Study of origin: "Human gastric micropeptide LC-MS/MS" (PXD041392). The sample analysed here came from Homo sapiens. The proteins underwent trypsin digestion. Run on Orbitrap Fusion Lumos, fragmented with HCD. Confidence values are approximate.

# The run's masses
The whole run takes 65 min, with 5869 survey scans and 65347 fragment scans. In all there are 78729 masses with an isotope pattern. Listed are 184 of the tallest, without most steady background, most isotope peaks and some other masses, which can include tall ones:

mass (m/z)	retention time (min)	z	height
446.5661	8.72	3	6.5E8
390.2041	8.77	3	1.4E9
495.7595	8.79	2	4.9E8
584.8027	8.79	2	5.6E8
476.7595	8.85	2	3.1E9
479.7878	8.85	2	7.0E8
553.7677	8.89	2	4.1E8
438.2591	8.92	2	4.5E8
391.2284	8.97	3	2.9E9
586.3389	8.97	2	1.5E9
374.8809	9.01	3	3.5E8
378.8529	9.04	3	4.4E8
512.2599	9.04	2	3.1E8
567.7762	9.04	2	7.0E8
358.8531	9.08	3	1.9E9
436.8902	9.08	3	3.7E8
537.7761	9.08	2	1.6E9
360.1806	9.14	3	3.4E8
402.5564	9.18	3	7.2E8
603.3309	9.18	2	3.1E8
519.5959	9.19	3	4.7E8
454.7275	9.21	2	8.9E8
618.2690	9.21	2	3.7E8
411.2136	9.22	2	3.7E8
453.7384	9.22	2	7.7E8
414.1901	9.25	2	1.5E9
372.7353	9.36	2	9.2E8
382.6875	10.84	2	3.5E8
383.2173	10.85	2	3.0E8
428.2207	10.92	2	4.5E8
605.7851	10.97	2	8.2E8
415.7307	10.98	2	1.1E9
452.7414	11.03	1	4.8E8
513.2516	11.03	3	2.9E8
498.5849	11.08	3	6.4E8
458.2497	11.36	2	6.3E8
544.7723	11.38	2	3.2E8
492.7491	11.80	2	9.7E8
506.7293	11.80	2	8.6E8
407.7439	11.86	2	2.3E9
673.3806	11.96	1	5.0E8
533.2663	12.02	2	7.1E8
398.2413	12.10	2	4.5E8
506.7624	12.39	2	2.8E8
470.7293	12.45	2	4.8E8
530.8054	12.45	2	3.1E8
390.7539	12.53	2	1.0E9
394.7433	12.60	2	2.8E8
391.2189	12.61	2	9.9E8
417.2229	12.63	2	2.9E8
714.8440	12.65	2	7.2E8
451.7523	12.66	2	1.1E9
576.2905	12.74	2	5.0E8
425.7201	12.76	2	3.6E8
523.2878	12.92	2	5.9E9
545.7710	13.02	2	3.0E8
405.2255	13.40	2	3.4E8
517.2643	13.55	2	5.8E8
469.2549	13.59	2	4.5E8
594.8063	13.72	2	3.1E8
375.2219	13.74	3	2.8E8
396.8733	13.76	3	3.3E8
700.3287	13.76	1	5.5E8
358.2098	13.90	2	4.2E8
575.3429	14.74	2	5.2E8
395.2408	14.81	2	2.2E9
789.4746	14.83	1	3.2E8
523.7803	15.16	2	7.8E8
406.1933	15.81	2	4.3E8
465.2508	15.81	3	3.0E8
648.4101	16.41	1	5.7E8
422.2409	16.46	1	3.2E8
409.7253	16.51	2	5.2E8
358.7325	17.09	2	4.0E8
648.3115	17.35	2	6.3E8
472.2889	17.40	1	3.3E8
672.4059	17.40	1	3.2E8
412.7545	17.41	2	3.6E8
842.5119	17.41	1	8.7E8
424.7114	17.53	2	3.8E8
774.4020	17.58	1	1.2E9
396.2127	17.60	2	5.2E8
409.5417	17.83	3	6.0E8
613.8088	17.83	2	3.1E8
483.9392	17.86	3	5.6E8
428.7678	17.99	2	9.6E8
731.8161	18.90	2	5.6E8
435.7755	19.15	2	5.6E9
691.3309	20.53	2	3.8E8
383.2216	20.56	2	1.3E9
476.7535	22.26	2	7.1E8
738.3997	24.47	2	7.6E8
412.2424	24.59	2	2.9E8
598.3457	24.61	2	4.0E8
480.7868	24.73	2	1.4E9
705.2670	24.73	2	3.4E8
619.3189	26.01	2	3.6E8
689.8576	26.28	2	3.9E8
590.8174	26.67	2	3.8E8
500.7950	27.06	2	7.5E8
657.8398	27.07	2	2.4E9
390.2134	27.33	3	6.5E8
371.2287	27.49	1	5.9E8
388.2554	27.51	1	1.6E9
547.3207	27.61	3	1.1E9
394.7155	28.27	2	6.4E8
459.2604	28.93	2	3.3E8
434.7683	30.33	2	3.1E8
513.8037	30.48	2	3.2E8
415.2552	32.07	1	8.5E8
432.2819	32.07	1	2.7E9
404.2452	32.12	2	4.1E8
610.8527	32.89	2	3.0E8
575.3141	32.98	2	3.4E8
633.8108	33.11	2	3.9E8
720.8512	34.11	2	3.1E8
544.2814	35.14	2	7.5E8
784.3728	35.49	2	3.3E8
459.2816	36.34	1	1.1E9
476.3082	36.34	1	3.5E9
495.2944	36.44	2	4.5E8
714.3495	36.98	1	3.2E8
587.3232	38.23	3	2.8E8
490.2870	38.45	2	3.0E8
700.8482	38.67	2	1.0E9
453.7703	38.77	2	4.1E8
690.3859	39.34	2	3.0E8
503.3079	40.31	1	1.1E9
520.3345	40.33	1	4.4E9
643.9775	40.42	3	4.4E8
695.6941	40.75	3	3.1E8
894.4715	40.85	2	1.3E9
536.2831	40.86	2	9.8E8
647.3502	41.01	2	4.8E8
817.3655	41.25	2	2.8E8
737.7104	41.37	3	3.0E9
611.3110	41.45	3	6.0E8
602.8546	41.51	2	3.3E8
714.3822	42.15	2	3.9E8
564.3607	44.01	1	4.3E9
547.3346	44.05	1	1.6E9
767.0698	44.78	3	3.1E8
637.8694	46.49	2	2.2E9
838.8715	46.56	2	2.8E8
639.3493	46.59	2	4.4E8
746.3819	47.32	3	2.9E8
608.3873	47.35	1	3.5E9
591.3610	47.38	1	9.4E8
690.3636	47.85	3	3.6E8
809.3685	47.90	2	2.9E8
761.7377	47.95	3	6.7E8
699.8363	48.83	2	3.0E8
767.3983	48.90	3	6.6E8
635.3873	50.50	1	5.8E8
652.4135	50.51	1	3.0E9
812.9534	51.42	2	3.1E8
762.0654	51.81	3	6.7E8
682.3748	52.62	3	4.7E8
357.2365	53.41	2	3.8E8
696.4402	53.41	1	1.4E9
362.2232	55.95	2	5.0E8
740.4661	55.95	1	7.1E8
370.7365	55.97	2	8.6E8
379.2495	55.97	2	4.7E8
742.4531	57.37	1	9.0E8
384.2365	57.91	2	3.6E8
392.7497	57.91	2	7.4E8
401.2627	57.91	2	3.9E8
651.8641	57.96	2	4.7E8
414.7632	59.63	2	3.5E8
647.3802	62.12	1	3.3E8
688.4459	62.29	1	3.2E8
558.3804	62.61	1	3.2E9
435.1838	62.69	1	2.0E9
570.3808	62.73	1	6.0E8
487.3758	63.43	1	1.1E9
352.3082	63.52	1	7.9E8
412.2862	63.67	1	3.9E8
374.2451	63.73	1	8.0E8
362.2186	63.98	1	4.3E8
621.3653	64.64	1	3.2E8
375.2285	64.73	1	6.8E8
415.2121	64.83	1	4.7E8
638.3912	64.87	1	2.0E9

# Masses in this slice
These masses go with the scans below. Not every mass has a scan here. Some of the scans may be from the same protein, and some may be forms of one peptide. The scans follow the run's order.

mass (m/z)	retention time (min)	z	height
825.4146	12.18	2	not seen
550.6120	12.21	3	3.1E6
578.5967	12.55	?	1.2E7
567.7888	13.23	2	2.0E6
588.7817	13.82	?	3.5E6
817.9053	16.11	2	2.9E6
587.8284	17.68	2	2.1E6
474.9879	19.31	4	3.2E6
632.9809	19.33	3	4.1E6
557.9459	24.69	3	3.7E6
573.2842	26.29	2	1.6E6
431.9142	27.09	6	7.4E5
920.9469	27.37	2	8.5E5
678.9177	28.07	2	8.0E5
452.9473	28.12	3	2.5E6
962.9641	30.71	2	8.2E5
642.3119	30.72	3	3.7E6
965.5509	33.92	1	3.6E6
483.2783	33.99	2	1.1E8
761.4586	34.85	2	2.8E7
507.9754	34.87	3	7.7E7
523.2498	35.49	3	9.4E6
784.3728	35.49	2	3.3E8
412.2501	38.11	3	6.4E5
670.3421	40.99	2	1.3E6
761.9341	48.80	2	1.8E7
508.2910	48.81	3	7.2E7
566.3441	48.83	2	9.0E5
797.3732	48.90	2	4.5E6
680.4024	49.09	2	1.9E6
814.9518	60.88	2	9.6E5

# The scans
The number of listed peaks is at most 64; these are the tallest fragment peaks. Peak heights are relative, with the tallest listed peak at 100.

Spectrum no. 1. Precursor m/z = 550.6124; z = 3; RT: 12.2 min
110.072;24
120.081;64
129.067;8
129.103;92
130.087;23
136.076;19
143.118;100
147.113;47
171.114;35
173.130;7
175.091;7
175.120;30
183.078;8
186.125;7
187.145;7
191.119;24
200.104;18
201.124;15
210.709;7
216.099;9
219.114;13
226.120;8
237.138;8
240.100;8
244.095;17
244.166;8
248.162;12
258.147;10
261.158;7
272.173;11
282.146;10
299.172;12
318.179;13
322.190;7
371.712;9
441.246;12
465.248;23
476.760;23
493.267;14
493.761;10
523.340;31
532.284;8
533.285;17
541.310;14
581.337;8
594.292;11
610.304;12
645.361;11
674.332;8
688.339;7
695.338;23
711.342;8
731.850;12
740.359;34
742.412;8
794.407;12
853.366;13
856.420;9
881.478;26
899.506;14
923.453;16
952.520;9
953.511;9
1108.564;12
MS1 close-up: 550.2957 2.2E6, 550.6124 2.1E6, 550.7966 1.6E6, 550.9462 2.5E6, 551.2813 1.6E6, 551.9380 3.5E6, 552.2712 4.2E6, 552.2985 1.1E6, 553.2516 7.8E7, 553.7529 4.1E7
Peak identities:
143.118	a2
129.103	y1-H2O
120.081	imm F
147.113	y1
171.114	b2
740.359	y13++
130.087	y1-NH3
465.248	y4
695.338	y6
244.095	internal NE
923.453	y8
201.124	internal VT
318.179	y3
610.304	y11-NH3++
794.407	y7
731.850	y13-NH3++
1108.564	y10
594.292	y5
258.147	internal KE
856.420	b8
216.099	internal NE-CO
674.332	y12-H2O++
186.125	internal GK
173.130	internal VT-CO
261.158	y2
Putative IDs:
1. AVNEQGKEVTEFGNK (confident, 99%)
From: Prostaglandin E synthase 2 (PTGES2, Q9H7Z7)

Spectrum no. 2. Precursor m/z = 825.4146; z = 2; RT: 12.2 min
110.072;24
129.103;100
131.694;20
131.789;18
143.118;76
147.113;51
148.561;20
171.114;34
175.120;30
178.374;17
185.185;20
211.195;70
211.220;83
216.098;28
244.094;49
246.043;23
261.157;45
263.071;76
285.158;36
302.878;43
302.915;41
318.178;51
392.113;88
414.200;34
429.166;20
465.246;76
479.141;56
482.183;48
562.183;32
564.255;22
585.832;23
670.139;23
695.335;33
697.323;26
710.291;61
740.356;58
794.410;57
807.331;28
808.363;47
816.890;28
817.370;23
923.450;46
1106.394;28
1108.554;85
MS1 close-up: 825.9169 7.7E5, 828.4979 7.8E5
Same neutral mass as scan 1, in a different charge state and at about the same time. The peaks in common include that scan's y2, y3, y4, y6, y7, y8, y10 and y13++.
Peak identities:
129.103	y1-H2O
1108.554	y10
465.246	y4
143.118	a2
740.356	y13++
794.410	y7
147.113	y1
318.178	y3
923.450	y8
261.157	y2
285.158	b3
414.200	b4
171.114	b2
695.335	y6
816.890	prec-NH3++
Putative IDs:
1. AVNEQGKEVTEFGNK (confident, 99%)
From: Prostaglandin E synthase 2 (PTGES2, Q9H7Z7)

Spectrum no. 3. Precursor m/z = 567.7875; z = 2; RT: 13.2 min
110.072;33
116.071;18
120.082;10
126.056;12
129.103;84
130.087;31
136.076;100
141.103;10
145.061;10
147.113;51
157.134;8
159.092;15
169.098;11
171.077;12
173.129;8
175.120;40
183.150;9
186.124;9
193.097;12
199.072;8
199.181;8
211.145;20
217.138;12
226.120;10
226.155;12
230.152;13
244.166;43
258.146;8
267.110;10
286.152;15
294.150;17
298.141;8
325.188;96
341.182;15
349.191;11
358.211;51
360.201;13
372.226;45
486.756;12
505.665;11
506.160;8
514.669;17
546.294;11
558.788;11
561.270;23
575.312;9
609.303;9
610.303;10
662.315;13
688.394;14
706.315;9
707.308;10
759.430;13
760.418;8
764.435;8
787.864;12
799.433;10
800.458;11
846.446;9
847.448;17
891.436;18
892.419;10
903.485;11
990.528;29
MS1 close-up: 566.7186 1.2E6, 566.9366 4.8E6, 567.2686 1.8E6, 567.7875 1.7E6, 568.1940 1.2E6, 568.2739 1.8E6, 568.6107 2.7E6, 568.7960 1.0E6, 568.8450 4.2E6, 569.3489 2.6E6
Peak identities:
129.103	y1-H2O
147.113	y1
130.087	y1-NH3
990.528	y10
688.394	y6
759.430	y7
486.756	y10-H2O++
558.788	prec-H2O++
903.485	y9
145.061	b2
575.312	y5
846.446	y8
Putative IDs:
1. GSSGSALEEGIK (confident, 99%)
From: LIM domain and actin-binding protein 1 (LIMA1, Q9UHB6)

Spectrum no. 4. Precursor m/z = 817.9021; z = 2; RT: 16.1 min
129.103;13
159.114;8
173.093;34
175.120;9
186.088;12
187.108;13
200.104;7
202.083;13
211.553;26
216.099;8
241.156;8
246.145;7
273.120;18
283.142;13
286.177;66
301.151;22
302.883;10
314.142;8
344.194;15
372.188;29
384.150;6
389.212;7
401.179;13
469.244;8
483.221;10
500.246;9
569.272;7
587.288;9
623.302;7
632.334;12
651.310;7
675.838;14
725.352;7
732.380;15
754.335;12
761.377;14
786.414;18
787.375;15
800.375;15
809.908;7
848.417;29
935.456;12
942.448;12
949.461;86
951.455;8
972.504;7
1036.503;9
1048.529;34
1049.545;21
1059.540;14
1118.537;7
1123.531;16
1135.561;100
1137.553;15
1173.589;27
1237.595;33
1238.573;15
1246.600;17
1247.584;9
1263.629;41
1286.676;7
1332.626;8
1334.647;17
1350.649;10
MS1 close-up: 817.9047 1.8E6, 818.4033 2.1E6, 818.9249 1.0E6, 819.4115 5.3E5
Peak identities:
1135.561	y10
949.461	y8
1263.629	y11
1048.529	y9
848.417	y7
372.188	b4
301.151	b3
273.120	internal SNA
1246.600	y11-NH3
1334.647	y12
344.194	a4
761.377	y6
401.179	internal SNAQ
202.083	internal SN
283.142	b3-H2O
187.108	b2
186.088	internal NA
632.334	y5
483.221	b5-NH3
500.246	b5
159.114	a2
216.099	internal QS
200.104	internal AQ
246.145	y2
569.272	b6-H2O
623.302	y11-H2O++
1118.537	y10-NH3
Putative IDs:
1. VSNAQSVTSERETNI (confident, 99%)
From: Monocarboxylate transporter 2 (SLC16A7, O60669)

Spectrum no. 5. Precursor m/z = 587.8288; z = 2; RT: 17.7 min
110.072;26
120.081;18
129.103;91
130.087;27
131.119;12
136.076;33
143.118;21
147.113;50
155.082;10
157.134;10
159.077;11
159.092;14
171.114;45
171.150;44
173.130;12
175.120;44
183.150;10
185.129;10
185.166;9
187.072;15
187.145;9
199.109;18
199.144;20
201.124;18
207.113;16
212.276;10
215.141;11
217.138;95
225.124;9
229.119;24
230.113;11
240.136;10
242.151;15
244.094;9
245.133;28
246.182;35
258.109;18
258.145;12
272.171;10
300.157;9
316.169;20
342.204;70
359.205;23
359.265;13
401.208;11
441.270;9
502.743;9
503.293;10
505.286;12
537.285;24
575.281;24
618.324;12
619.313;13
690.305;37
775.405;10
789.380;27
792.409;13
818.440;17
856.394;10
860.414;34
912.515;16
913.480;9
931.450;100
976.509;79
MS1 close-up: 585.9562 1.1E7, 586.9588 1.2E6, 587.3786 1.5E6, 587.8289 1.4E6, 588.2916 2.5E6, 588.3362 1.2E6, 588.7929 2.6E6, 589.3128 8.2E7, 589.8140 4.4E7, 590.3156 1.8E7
Peak identities:
976.509	y9
175.120	y1
171.150	a2
199.144	b2
818.440	y7
618.324	y5
401.208	y7-NH3++
503.293	y4
Putative IDs:
1. VVSASLDQTVR (confident, 99%)
From: Coatomer subunit alpha (COPA, P53621)

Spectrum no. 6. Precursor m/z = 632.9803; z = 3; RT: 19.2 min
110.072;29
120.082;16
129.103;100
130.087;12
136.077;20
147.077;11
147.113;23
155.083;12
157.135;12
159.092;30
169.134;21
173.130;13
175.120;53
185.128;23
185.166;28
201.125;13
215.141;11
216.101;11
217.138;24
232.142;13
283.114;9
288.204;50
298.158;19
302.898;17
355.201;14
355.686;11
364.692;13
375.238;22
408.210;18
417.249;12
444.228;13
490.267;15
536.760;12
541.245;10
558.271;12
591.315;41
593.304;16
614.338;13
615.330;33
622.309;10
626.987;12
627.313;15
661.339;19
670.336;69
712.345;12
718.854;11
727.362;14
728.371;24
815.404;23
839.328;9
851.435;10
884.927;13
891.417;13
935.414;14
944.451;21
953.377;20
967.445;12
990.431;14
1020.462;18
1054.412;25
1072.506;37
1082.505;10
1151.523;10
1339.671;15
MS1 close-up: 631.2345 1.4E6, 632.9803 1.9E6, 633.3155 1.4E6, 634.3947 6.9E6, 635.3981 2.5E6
Peak identities:
670.336	y13++
175.120	y1
288.204	y2
591.315	y5
1072.506	y10
159.092	imm W
110.072	imm H
728.371	y6
815.404	y7
375.238	y3
944.451	y8
298.158	b2-NH3
661.339	y13-H2O++
408.210	y7++
593.304	y11++
627.313	prec-NH3+++
1339.671	y13
490.267	y4
727.362	y14++
201.125	internal SL
173.130	internal SL-CO
444.228	b3
884.927	y16++
364.692	y6++
626.987	prec-H2O+++
558.271	b4
712.345	b6
155.083	internal PG
536.760	y10++
718.854	y14-NH3++
355.686	y6-H2O++
541.245	b4-NH3
Putative IDs:
1. KWENPGLGAESHTDSLR (confident, 99%)
From: LIM domain and actin-binding protein 1 (LIMA1, Q9UHB6)

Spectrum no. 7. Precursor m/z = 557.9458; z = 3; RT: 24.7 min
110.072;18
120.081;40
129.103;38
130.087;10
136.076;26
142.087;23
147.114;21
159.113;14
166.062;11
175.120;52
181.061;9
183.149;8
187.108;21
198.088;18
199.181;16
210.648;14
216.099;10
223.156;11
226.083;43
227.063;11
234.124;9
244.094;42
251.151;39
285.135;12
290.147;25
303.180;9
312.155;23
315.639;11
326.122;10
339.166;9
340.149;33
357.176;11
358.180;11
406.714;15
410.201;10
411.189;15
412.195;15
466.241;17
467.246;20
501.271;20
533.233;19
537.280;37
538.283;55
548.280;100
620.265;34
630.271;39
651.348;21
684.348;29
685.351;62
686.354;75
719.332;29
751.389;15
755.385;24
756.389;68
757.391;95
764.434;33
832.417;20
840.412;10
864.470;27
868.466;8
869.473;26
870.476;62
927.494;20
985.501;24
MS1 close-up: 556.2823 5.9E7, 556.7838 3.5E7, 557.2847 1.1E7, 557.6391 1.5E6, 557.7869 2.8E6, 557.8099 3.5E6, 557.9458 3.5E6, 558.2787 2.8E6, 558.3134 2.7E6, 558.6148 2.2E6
Peak identities:
175.120	y1
244.094	internal GAD
120.081	imm F
630.271	b5
620.265	y6
719.332	y7
290.147	y2
832.417	y8
927.494	y9-H2O
533.233	y5
110.072	imm H
198.088	internal SGA-H2O
285.135	b2
358.180	internal M[Oxidation]PL
315.639	b5++
840.412	b7
216.099	internal SGA
Putative IDs:
1. FHPTM[Oxidation]PLIVSGADDR (confident, 99%)
From: Coatomer subunit alpha (COPA, P53621)

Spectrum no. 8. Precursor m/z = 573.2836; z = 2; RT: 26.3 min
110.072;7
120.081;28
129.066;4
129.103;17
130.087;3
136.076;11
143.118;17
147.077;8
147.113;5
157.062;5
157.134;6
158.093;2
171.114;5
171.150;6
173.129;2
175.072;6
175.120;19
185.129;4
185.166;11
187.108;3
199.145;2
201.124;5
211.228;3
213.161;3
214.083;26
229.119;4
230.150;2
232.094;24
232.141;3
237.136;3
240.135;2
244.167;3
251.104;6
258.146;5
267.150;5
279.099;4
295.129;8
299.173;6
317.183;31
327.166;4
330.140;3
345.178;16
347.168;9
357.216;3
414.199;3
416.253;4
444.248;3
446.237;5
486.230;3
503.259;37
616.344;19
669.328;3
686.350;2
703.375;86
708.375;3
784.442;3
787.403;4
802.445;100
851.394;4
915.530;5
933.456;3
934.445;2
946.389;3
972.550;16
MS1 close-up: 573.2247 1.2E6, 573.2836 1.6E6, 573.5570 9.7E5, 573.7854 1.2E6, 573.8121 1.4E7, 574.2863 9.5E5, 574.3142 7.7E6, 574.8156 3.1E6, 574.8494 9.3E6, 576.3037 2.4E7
Peak identities:
120.081	imm F
129.103	y1-H2O
136.076	imm Y
157.134	a2
147.113	y1
185.129	b2
130.087	y1-NH3
669.328	y5
230.150	y2-CH4SO
Putative IDs:
1. IAYEFVEM[Oxidation]K (fairly confident, 90%)
From: Adenosine deaminase (ADA, P00813)
Apparently also in the isolation window: SSGIVSLGVGDR/2 at m/z 573.81, with b2 175.072, y1 175.120, b3 232.094, b4 345.178, y3 347.168, b5 444.248, y4 446.237, y5 503.259, y6 616.344, y7 703.375, y8 802.445, y9 915.530, y10 972.550

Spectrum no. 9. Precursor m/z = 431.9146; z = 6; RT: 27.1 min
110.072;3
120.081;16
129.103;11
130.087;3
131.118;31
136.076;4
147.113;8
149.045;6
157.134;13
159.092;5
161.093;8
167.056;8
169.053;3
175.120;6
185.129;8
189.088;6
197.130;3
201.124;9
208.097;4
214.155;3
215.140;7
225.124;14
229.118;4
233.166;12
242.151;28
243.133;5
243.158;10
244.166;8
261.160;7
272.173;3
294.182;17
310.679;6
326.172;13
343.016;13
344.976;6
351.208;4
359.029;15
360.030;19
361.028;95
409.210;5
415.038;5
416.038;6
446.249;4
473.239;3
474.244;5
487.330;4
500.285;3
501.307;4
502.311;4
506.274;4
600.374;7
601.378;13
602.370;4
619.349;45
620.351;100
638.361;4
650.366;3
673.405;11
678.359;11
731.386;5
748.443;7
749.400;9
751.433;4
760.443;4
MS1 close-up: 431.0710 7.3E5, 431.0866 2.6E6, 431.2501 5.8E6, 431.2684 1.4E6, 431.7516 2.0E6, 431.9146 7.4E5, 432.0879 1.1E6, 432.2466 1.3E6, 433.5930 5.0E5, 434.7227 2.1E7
Peak identities: no ion series assigned
Putative IDs: not identified

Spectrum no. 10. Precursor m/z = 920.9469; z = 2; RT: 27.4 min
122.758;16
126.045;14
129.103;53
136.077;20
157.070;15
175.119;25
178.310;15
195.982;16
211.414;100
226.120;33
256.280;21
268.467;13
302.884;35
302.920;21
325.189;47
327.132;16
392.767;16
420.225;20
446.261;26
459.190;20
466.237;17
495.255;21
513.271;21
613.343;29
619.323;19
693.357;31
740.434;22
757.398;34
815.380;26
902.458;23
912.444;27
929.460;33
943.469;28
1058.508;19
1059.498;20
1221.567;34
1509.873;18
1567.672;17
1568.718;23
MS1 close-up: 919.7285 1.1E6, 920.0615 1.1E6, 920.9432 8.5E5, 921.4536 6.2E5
Peak identities:
325.189	internal PVQ
1221.567	y10
757.398	y7
613.343	y5
943.469	y8
175.119	y1
136.077	imm Y
420.225	b4
619.323	b6
1058.508	y9
Putative IDs:
1. SGKFQAYDWGSPVQNR isolated at M+1 (fairly confident, 90%)
From: Gastric triacylglycerol lipase (LIPF, P07098)

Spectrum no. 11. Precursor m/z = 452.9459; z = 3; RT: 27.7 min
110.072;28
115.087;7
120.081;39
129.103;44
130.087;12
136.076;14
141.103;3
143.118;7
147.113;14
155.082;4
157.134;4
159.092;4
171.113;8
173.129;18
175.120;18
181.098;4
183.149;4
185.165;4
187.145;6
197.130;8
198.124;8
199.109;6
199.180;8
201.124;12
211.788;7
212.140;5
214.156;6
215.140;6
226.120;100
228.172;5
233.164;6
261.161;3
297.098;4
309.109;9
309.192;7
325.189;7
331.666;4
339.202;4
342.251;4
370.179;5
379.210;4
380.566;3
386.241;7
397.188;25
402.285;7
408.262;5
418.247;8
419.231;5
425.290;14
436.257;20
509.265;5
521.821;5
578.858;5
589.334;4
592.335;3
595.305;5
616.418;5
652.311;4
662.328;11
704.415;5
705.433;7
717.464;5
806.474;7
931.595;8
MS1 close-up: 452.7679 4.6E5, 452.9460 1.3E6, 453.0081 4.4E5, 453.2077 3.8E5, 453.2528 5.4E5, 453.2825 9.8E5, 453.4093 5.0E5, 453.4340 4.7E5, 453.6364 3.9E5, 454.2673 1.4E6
Peak identities:
173.129	a2
175.120	y1
201.124	b2
931.595	y8
386.241	y10+++
402.285	y3
717.464	y6
578.858	y10++
521.821	y9-NH3++
616.418	y5
Putative IDs:
1. LSPQTLTTIVKR (fairly confident, 90%)
From: Grancalcin (GCA, P28676)

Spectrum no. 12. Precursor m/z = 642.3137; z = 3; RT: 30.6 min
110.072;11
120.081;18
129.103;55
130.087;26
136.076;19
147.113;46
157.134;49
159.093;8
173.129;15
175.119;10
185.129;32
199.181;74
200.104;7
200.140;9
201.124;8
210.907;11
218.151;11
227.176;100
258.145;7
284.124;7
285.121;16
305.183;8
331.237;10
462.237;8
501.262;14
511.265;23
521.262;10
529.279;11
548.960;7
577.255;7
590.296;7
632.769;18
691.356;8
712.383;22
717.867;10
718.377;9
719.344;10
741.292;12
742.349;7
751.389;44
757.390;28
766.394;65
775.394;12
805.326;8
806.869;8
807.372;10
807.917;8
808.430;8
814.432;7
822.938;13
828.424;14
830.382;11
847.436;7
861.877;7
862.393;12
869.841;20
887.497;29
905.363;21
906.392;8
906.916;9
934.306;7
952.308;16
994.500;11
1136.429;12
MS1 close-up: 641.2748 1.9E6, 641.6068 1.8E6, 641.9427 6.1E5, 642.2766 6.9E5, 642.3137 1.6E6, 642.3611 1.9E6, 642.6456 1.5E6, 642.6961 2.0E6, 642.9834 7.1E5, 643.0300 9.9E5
Peak identities:
129.103	y1-H2O
157.134	a2
147.113	y1
185.129	b2
130.087	y1-NH3
120.081	imm F
862.393	y13-NH3++
994.500	y7
719.344	y5
807.372	y12++ 13C
159.093	imm W
462.237	y3
806.869	y12++
847.436	y6
590.296	y4
742.349	y11++
258.145	y2-H2O
Putative IDs:
1. LAQENM[Oxidation]DLFKEQWEK (confident, 99%)
From: Catenin alpha-1 (CTNNA1, P35221)

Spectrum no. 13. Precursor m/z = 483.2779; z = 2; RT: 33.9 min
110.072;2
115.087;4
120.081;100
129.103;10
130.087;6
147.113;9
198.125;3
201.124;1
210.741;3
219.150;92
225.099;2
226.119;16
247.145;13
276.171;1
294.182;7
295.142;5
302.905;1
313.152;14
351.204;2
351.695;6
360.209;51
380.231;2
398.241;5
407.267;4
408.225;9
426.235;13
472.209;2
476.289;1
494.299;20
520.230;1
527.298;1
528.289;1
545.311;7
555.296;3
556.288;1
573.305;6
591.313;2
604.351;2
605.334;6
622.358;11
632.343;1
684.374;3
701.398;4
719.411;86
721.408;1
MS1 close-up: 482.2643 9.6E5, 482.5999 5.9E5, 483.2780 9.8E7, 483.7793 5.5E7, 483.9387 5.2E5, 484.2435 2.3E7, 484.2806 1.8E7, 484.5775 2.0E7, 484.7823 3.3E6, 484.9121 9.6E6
Peak identities:
120.081	imm F
219.150	a2
719.411	y6
360.209	y6++
494.299	y4
226.119	internal PQ
313.152	internal PQS
247.145	b2
426.235	internal PQSL
622.358	y5
129.103	y1-H2O
147.113	y1
294.182	y2
130.087	y1-NH3
351.695	y6-NH3++
573.305	internal PQSLF
605.334	y5-NH3
295.142	internal PQS-H2O
407.267	y3
701.398	y6-H2O
198.125	internal PQ-CO
604.351	y5-H2O
351.204	y6-H2O++
201.124	internal SL
276.171	y2-H2O
476.289	y4-H2O
Putative IDs:
1. FVPQSLFK (confident, 99%)
From: Gastric triacylglycerol lipase (LIPF, P07098)

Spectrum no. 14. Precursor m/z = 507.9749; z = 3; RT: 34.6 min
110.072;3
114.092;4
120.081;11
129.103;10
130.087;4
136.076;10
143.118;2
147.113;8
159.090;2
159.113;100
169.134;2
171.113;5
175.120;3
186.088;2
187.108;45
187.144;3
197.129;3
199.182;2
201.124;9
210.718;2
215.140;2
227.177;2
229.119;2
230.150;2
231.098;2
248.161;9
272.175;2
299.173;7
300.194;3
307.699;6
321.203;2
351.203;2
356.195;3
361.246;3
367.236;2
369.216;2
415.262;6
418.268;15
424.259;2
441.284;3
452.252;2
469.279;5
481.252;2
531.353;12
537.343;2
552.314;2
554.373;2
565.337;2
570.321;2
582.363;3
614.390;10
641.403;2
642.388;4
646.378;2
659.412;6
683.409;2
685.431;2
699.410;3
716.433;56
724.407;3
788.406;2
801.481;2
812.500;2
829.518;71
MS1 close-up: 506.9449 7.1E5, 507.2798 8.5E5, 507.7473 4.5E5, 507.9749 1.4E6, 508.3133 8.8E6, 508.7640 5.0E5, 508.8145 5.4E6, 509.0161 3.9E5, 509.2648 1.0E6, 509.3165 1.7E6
Peak identities:
418.268	y4
120.081	imm F
129.103	y1-H2O
614.390	y6
136.076	imm Y
201.124	y4-NH3++
147.113	y1
307.699	y6++
130.087	y1-NH3
724.407	b6
685.431	y7
Putative IDs:
1. IKTFYALAPVATVK (fairly confident, 85%)
2. another sequence or form (doubtful, 15%)
From: Gastric triacylglycerol lipase (LIPF, P07098)
Apparently also in the isolation window: SVLGQLGITK/2 at m/z 508.31, with b2 187.108, y2 248.161, b3 300.194, y3 361.246, y5 531.353, y6 659.412, y7 716.433, y8 829.518

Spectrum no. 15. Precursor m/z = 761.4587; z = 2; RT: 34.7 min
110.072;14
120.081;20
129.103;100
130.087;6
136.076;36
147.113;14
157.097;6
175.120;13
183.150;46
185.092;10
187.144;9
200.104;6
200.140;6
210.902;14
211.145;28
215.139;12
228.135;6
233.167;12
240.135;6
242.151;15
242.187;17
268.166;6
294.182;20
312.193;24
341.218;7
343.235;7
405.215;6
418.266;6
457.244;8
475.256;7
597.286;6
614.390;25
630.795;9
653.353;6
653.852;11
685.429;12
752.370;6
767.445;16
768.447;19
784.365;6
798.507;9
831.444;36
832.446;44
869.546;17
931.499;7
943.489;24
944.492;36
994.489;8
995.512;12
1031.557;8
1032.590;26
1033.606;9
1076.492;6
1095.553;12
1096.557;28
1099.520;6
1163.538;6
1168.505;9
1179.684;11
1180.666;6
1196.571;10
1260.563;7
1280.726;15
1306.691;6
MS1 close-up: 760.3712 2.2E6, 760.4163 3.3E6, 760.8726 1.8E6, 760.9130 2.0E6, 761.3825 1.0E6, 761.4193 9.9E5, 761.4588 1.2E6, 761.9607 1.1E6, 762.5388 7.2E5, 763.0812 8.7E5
Same neutral mass as scan 14, in a different charge state and at about the same time. The peaks in common include scan 14's y1, y4, y6 and y7.
Peak identities:
129.103	y1-H2O
136.076	imm Y
614.390	y6
120.081	imm F
242.187	b2
869.546	y9
1280.726	y12
147.113	y1
685.429	y7
1179.684	y11
798.507	y8
343.235	b3
130.087	y1-NH3
418.266	y4
268.166	internal APV
Putative IDs:
1. IKTFYALAPVATVK (confident, 99%)
From: Gastric triacylglycerol lipase (LIPF, P07098)

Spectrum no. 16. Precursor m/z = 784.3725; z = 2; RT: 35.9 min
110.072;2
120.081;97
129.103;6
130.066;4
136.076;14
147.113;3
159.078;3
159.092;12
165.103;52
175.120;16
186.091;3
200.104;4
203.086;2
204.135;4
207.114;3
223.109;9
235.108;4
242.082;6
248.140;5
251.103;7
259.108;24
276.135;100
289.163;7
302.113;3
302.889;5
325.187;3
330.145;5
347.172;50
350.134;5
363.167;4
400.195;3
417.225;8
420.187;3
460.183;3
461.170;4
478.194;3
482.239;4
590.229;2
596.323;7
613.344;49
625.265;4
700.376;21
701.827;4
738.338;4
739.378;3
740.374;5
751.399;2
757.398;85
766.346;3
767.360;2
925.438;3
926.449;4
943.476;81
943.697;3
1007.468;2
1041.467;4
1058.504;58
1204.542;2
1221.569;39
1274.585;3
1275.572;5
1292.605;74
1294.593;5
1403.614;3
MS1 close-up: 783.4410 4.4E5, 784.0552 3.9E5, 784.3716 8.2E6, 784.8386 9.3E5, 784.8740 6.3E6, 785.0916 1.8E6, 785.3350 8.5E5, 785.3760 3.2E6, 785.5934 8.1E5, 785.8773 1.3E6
Peak identities:
276.135	b2
120.081	imm F
757.398	y7
943.476	y8
1292.605	y11
1058.504	y9
347.172	b3
613.344	y5
1221.569	y10
259.108	b2-NH3
700.376	y6
175.120	y1
136.076	imm Y
159.092	imm W
417.225	y3
289.163	y2
596.323	y5-NH3
350.134	internal AYD
1275.572	y11-NH3
330.145	b3-NH3
248.140	a2
740.374	y7-NH3
235.108	internal AY
200.104	internal QA
926.449	y8-NH3
701.827	y12-H2O++
363.167	internal QAY
625.265	b5
207.114	internal AY-CO
478.194	internal QAYD
302.113	internal DW
325.187	internal PVQ
400.195	y3-NH3
1274.585	y11-H2O
1204.542	y10-NH3
Putative IDs:
1. FQAYDWGSPVQNR (confident, 99%)
From: Gastric triacylglycerol lipase (LIPF, P07098)

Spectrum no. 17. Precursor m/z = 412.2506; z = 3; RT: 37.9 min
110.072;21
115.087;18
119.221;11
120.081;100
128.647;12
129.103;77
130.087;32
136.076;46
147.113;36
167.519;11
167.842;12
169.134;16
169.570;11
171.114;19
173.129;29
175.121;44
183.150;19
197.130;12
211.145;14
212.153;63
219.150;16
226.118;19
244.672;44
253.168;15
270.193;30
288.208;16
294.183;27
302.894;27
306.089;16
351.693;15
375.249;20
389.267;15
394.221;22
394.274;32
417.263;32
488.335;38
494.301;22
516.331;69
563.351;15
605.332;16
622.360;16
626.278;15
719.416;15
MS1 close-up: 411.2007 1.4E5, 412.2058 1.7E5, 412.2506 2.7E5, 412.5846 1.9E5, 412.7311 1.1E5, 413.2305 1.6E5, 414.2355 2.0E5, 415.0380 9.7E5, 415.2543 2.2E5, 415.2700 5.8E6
Relative to scan 13, this peptide measures about 269.19 Da heavier. Shared peaks include that scan's y1, y2, y4, y5 and y6. Moved by the same mass: that scan's b2 to 516.331 (b4 here).
Peak identities:
120.081	imm F
129.103	y1-H2O
516.331	b4
488.335	a4
147.113	y1
130.087	y1-NH3
417.263	b3
270.193	b2
294.183	y2
494.301	y4
605.332	y5-NH3
622.360	y5
253.168	b2-NH3
351.693	y6-NH3++
719.416	y6
389.267	a3
Putative IDs:
1. LRFVPQSLFK (confident, 99%)
From: Gastric triacylglycerol lipase (LIPF, P07098)

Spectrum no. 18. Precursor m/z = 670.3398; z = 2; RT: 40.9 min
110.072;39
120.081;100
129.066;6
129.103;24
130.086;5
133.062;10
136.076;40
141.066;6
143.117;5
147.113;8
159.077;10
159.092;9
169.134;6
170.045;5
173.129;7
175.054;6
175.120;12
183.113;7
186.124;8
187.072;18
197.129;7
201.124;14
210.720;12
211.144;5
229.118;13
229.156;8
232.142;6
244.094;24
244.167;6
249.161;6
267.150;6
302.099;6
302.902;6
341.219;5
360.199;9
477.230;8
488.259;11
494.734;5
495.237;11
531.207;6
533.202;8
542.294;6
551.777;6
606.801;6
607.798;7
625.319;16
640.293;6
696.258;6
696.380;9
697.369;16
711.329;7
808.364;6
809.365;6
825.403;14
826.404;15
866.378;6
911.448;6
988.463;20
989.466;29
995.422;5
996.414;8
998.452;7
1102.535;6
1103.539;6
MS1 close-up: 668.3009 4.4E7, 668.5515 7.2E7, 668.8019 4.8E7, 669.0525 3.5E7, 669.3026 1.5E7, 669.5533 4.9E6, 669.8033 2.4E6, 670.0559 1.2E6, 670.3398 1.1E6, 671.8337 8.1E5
Peak identities:
136.076	imm Y
187.072	y2-H2O
201.124	a2
229.118	b2
477.230	y5
711.329	y7
640.293	y6
911.448	y9
Putative IDs:
1. LDLSSLAYSGKDA (fairly confident, 90%)
From: Frataxin, mitochondrial (FXN, Q16595)

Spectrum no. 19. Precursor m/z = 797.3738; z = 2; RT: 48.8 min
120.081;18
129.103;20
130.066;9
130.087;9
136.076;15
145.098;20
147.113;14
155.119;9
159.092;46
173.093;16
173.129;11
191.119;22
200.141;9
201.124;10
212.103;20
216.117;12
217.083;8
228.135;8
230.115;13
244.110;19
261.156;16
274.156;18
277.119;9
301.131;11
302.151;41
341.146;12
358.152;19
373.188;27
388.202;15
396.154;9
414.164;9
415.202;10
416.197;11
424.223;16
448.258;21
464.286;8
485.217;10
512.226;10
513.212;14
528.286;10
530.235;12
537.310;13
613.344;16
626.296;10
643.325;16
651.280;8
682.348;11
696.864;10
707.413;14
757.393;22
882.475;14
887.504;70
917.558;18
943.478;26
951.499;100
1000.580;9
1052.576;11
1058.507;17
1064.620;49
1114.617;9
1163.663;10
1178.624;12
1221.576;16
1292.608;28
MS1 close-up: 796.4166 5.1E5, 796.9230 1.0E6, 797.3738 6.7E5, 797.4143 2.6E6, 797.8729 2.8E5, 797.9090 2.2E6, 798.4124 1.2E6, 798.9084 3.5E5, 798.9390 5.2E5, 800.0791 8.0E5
Relative to scan 16, this peptide measures about 26.00 Da heavier. Recurring here: scan 16's y5, y7, y8, y9, y10 and y11. Shifted by that mass: that scan's b5 to 651.280.
Peak identities:
159.092	imm W
302.151	b2
1292.608	y11
373.188	b3
943.478	y8
757.393	y7
120.081	imm F
274.156	a2
1058.507	y9
613.344	y5
1221.576	y10
136.076	imm Y
651.280	b5
Putative IDs:
1. [Delta:H(2)C(2)]-FQAYDWGSPVQNR (fairly confident, 85%)
2. another sequence or form (doubtful, 15%)
From: Gastric triacylglycerol lipase (LIPF, P07098)

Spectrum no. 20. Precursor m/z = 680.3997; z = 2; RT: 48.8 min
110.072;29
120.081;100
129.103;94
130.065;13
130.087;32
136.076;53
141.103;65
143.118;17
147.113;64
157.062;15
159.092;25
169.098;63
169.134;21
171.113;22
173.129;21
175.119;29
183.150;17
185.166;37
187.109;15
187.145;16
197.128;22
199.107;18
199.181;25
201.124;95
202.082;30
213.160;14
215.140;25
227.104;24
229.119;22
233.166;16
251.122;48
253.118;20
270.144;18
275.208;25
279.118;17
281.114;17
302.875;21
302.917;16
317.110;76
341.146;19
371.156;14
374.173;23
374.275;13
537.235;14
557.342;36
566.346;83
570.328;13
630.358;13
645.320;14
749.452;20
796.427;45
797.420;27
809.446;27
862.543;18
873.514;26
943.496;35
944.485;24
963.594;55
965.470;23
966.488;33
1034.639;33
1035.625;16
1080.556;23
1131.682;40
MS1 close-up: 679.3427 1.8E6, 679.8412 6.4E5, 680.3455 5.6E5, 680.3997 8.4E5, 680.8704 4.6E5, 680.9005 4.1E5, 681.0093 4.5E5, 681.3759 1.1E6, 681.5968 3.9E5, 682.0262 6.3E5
Peak identities:
120.081	imm F
201.124	a2
129.103	y1-H2O
566.346	y10++
147.113	y1
963.594	y8
1131.682	y10
557.342	y10-H2O++
1034.639	y9
130.087	y1-NH3
275.208	y2
229.119	b2
749.452	y6
862.543	y7
270.144	internal PAT
374.275	y3
Putative IDs:
1. DLPATIDFIVKK (confident, 99%)
From: Gastric triacylglycerol lipase (LIPF, P07098)

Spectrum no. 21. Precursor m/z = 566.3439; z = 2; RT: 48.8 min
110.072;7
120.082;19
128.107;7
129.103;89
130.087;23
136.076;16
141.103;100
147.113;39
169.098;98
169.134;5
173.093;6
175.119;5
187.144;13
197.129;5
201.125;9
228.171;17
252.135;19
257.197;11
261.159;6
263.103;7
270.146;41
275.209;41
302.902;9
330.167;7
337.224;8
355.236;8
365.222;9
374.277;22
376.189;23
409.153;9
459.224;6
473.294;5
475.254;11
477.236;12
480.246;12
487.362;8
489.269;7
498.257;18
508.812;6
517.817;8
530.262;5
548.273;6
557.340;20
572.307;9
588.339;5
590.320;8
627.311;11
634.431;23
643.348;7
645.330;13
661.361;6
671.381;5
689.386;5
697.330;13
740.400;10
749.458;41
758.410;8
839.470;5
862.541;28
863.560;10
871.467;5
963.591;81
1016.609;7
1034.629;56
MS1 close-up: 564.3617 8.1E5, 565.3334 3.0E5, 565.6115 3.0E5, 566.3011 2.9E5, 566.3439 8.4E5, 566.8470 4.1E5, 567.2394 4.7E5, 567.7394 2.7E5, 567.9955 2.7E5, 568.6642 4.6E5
Compared with scan 20, this peptide measures about 228.11 Da lighter. The peaks in common include scan 20's y1, y2, y3, y6, y7, y8 and y9.
Peak identities:
141.103	a2
169.098	b2
129.103	y1-H2O
963.591	y8
1034.629	y9
275.209	y2
749.458	y6
270.146	b3
147.113	y1
862.541	y7
634.431	y5
130.087	y1-NH3
376.189	internal IDF
374.277	y3
557.340	prec-H2O++
120.082	imm F
252.135	b3-H2O
498.257	b5
228.171	internal VK
645.330	b6
480.246	b5-H2O
477.236	internal TIDF
475.254	internal DFIV
627.311	b6-H2O
257.197	y2-H2O
740.400	b7-H2O
365.222	b4-H2O
487.362	y4
517.817	y9++
758.410	b7
263.103	internal DF
330.167	internal TID
489.269	internal IDFI
1016.609	y9-H2O
508.812	y9-H2O++
261.159	internal FI
173.093	internal AT
839.470	b8-H2O
473.294	y8-H2O++
Putative IDs:
1. PATIDFIVKK (confident, 99%)
From: Gastric triacylglycerol lipase (LIPF, P07098)

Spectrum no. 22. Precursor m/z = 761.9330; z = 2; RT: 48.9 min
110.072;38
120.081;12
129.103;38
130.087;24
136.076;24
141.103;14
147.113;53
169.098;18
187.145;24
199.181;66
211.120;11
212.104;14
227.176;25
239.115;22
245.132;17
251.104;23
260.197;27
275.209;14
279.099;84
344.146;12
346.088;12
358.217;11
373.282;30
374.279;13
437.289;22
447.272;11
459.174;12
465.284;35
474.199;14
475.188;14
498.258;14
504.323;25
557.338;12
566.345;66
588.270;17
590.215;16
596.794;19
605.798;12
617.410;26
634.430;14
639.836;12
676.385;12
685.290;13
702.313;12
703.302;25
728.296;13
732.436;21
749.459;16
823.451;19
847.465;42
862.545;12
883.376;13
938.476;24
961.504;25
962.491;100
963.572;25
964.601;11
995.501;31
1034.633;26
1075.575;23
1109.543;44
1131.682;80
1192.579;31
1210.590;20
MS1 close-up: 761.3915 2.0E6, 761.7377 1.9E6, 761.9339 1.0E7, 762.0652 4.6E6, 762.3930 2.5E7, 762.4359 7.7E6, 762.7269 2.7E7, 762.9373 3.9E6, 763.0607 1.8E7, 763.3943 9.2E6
Against scan 20, the neutral mass is about 163.07 Da heavier. Recurring here: that scan's y1, y2, y3, y6, y7, y9, y10 and y10++.
Peak identities:
279.099	b2
1131.682	y10
566.345	y10++
147.113	y1
129.103	y1-H2O
617.410	y5-NH3
1034.633	y9
130.087	y1-NH3
136.076	imm Y
251.104	a2
732.436	y6-NH3
749.459	y6
634.430	y5
498.258	internal PATID
275.209	y2
374.279	y3
120.081	imm F
862.545	y7
557.338	y10-H2O++
Putative IDs:
1. YDLPATIDFIVKK (confident, 99%)
From: Gastric triacylglycerol lipase (LIPF, P07098)
Apparently also in the isolation window: IITHPNFNGNTLDNDIMLIK/3 at m/z 761.73, with b2 227.176, y2 260.197, y3 373.282, b4 465.284, y4 504.323, b6 676.385, b7 823.451, y8 961.504

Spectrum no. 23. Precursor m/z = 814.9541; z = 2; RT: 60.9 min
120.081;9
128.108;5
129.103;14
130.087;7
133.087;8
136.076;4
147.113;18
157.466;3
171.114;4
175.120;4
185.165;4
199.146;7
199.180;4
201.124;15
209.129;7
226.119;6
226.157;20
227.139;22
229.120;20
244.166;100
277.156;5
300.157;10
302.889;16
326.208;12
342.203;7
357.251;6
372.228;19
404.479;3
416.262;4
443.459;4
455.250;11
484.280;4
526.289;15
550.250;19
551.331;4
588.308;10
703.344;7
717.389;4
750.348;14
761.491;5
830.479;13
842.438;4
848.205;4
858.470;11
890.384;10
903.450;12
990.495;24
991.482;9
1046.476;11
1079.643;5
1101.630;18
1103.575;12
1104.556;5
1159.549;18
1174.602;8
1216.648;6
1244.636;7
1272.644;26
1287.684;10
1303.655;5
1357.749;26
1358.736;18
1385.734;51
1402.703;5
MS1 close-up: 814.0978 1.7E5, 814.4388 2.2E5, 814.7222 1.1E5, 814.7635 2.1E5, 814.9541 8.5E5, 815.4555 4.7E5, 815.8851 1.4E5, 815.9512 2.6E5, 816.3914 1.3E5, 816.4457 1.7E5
Peak identities:
244.166	y2
1385.734	b13
1272.644	b12
227.139	y2-NH3
226.157	y2-H2O
229.120	b2
550.250	b5
1159.549	b11
147.113	y1
201.124	a2
129.103	y1-H2O
1046.476	b10
1287.684	y12
890.384	b8
130.087	y1-NH3
342.203	b3
357.251	y3
226.119	internal PQ
1216.648	y11
1079.643	y10
171.114	internal GL
Putative IDs:
1. DLLADPQDVGLLLPK and a sodium ion in place of a proton (+21.982 Da), position not fixed by the fragments (fairly confident, 90%)
From: Gastric triacylglycerol lipase (LIPF, P07098)

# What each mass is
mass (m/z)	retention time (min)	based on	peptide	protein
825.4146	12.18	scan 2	AVNEQGKEVTEFGNK	PTGES2
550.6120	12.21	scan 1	AVNEQGKEVTEFGNK	PTGES2
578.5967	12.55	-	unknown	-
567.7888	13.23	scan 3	GSSGSALEEGIK	LIMA1
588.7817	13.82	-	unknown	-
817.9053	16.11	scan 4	VSNAQSVTSERETNI	SLC16A7
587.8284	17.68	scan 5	VVSASLDQTVR	COPA
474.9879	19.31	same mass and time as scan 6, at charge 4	KWENPGLGAESHTDSLR	LIMA1
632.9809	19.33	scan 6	KWENPGLGAESHTDSLR	LIMA1
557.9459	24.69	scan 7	FHPTM[Oxidation]PLIVSGADDR	COPA
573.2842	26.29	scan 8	IAYEFVEM[Oxidation]K	ADA
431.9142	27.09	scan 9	unknown	-
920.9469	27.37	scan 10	SGKFQAYDWGSPVQNR isolated at M+1	LIPF
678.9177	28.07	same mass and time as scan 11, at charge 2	LSPQTLTTIVKR	GCA
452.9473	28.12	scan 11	LSPQTLTTIVKR	GCA
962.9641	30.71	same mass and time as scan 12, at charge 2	LAQENM[Oxidation]DLFKEQWEK	CTNNA1
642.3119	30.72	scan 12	LAQENM[Oxidation]DLFKEQWEK	CTNNA1
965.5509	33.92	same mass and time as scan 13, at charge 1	FVPQSLFK	LIPF
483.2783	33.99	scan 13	FVPQSLFK	LIPF
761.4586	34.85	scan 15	IKTFYALAPVATVK	LIPF
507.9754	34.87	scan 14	IKTFYALAPVATVK	LIPF
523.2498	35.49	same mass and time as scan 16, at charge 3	FQAYDWGSPVQNR	LIPF
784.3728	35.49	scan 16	FQAYDWGSPVQNR	LIPF
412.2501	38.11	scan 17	LRFVPQSLFK	LIPF
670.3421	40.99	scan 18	LDLSSLAYSGKDA	FXN
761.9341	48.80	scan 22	YDLPATIDFIVKK	LIPF
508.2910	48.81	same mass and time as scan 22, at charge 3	YDLPATIDFIVKK	LIPF
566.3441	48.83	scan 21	PATIDFIVKK	LIPF
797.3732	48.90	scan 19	[Delta:H(2)C(2)]-FQAYDWGSPVQNR	LIPF
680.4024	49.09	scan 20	DLPATIDFIVKK	LIPF
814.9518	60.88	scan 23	DLLADPQDVGLLLPK with a sodium ion in place of a proton (+21.982 Da) (unlocalised)	LIPF

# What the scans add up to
- Scans 3 and 6: 2 peptides of LIM domain and actin-binding protein 1 (LIMA1, Q9UHB6). These scans cover residues 75-91 and 539-550 of its 759 residues.
- Scans 5 and 7: 2 peptides of Coatomer subunit alpha (COPA, P53621). These scans cover residues 150-160 and 213-227 of its 1224 residues.
- Scans 10, 13, 14, 15, 16, 17, 19, 20, 21, 22 and 23: 9 peptides of Gastric triacylglycerol lipase (LIPF, P07098). These scans cover residues 148-160, 192-205, 214-223, 300-315 and 343-357 of its 398 residues.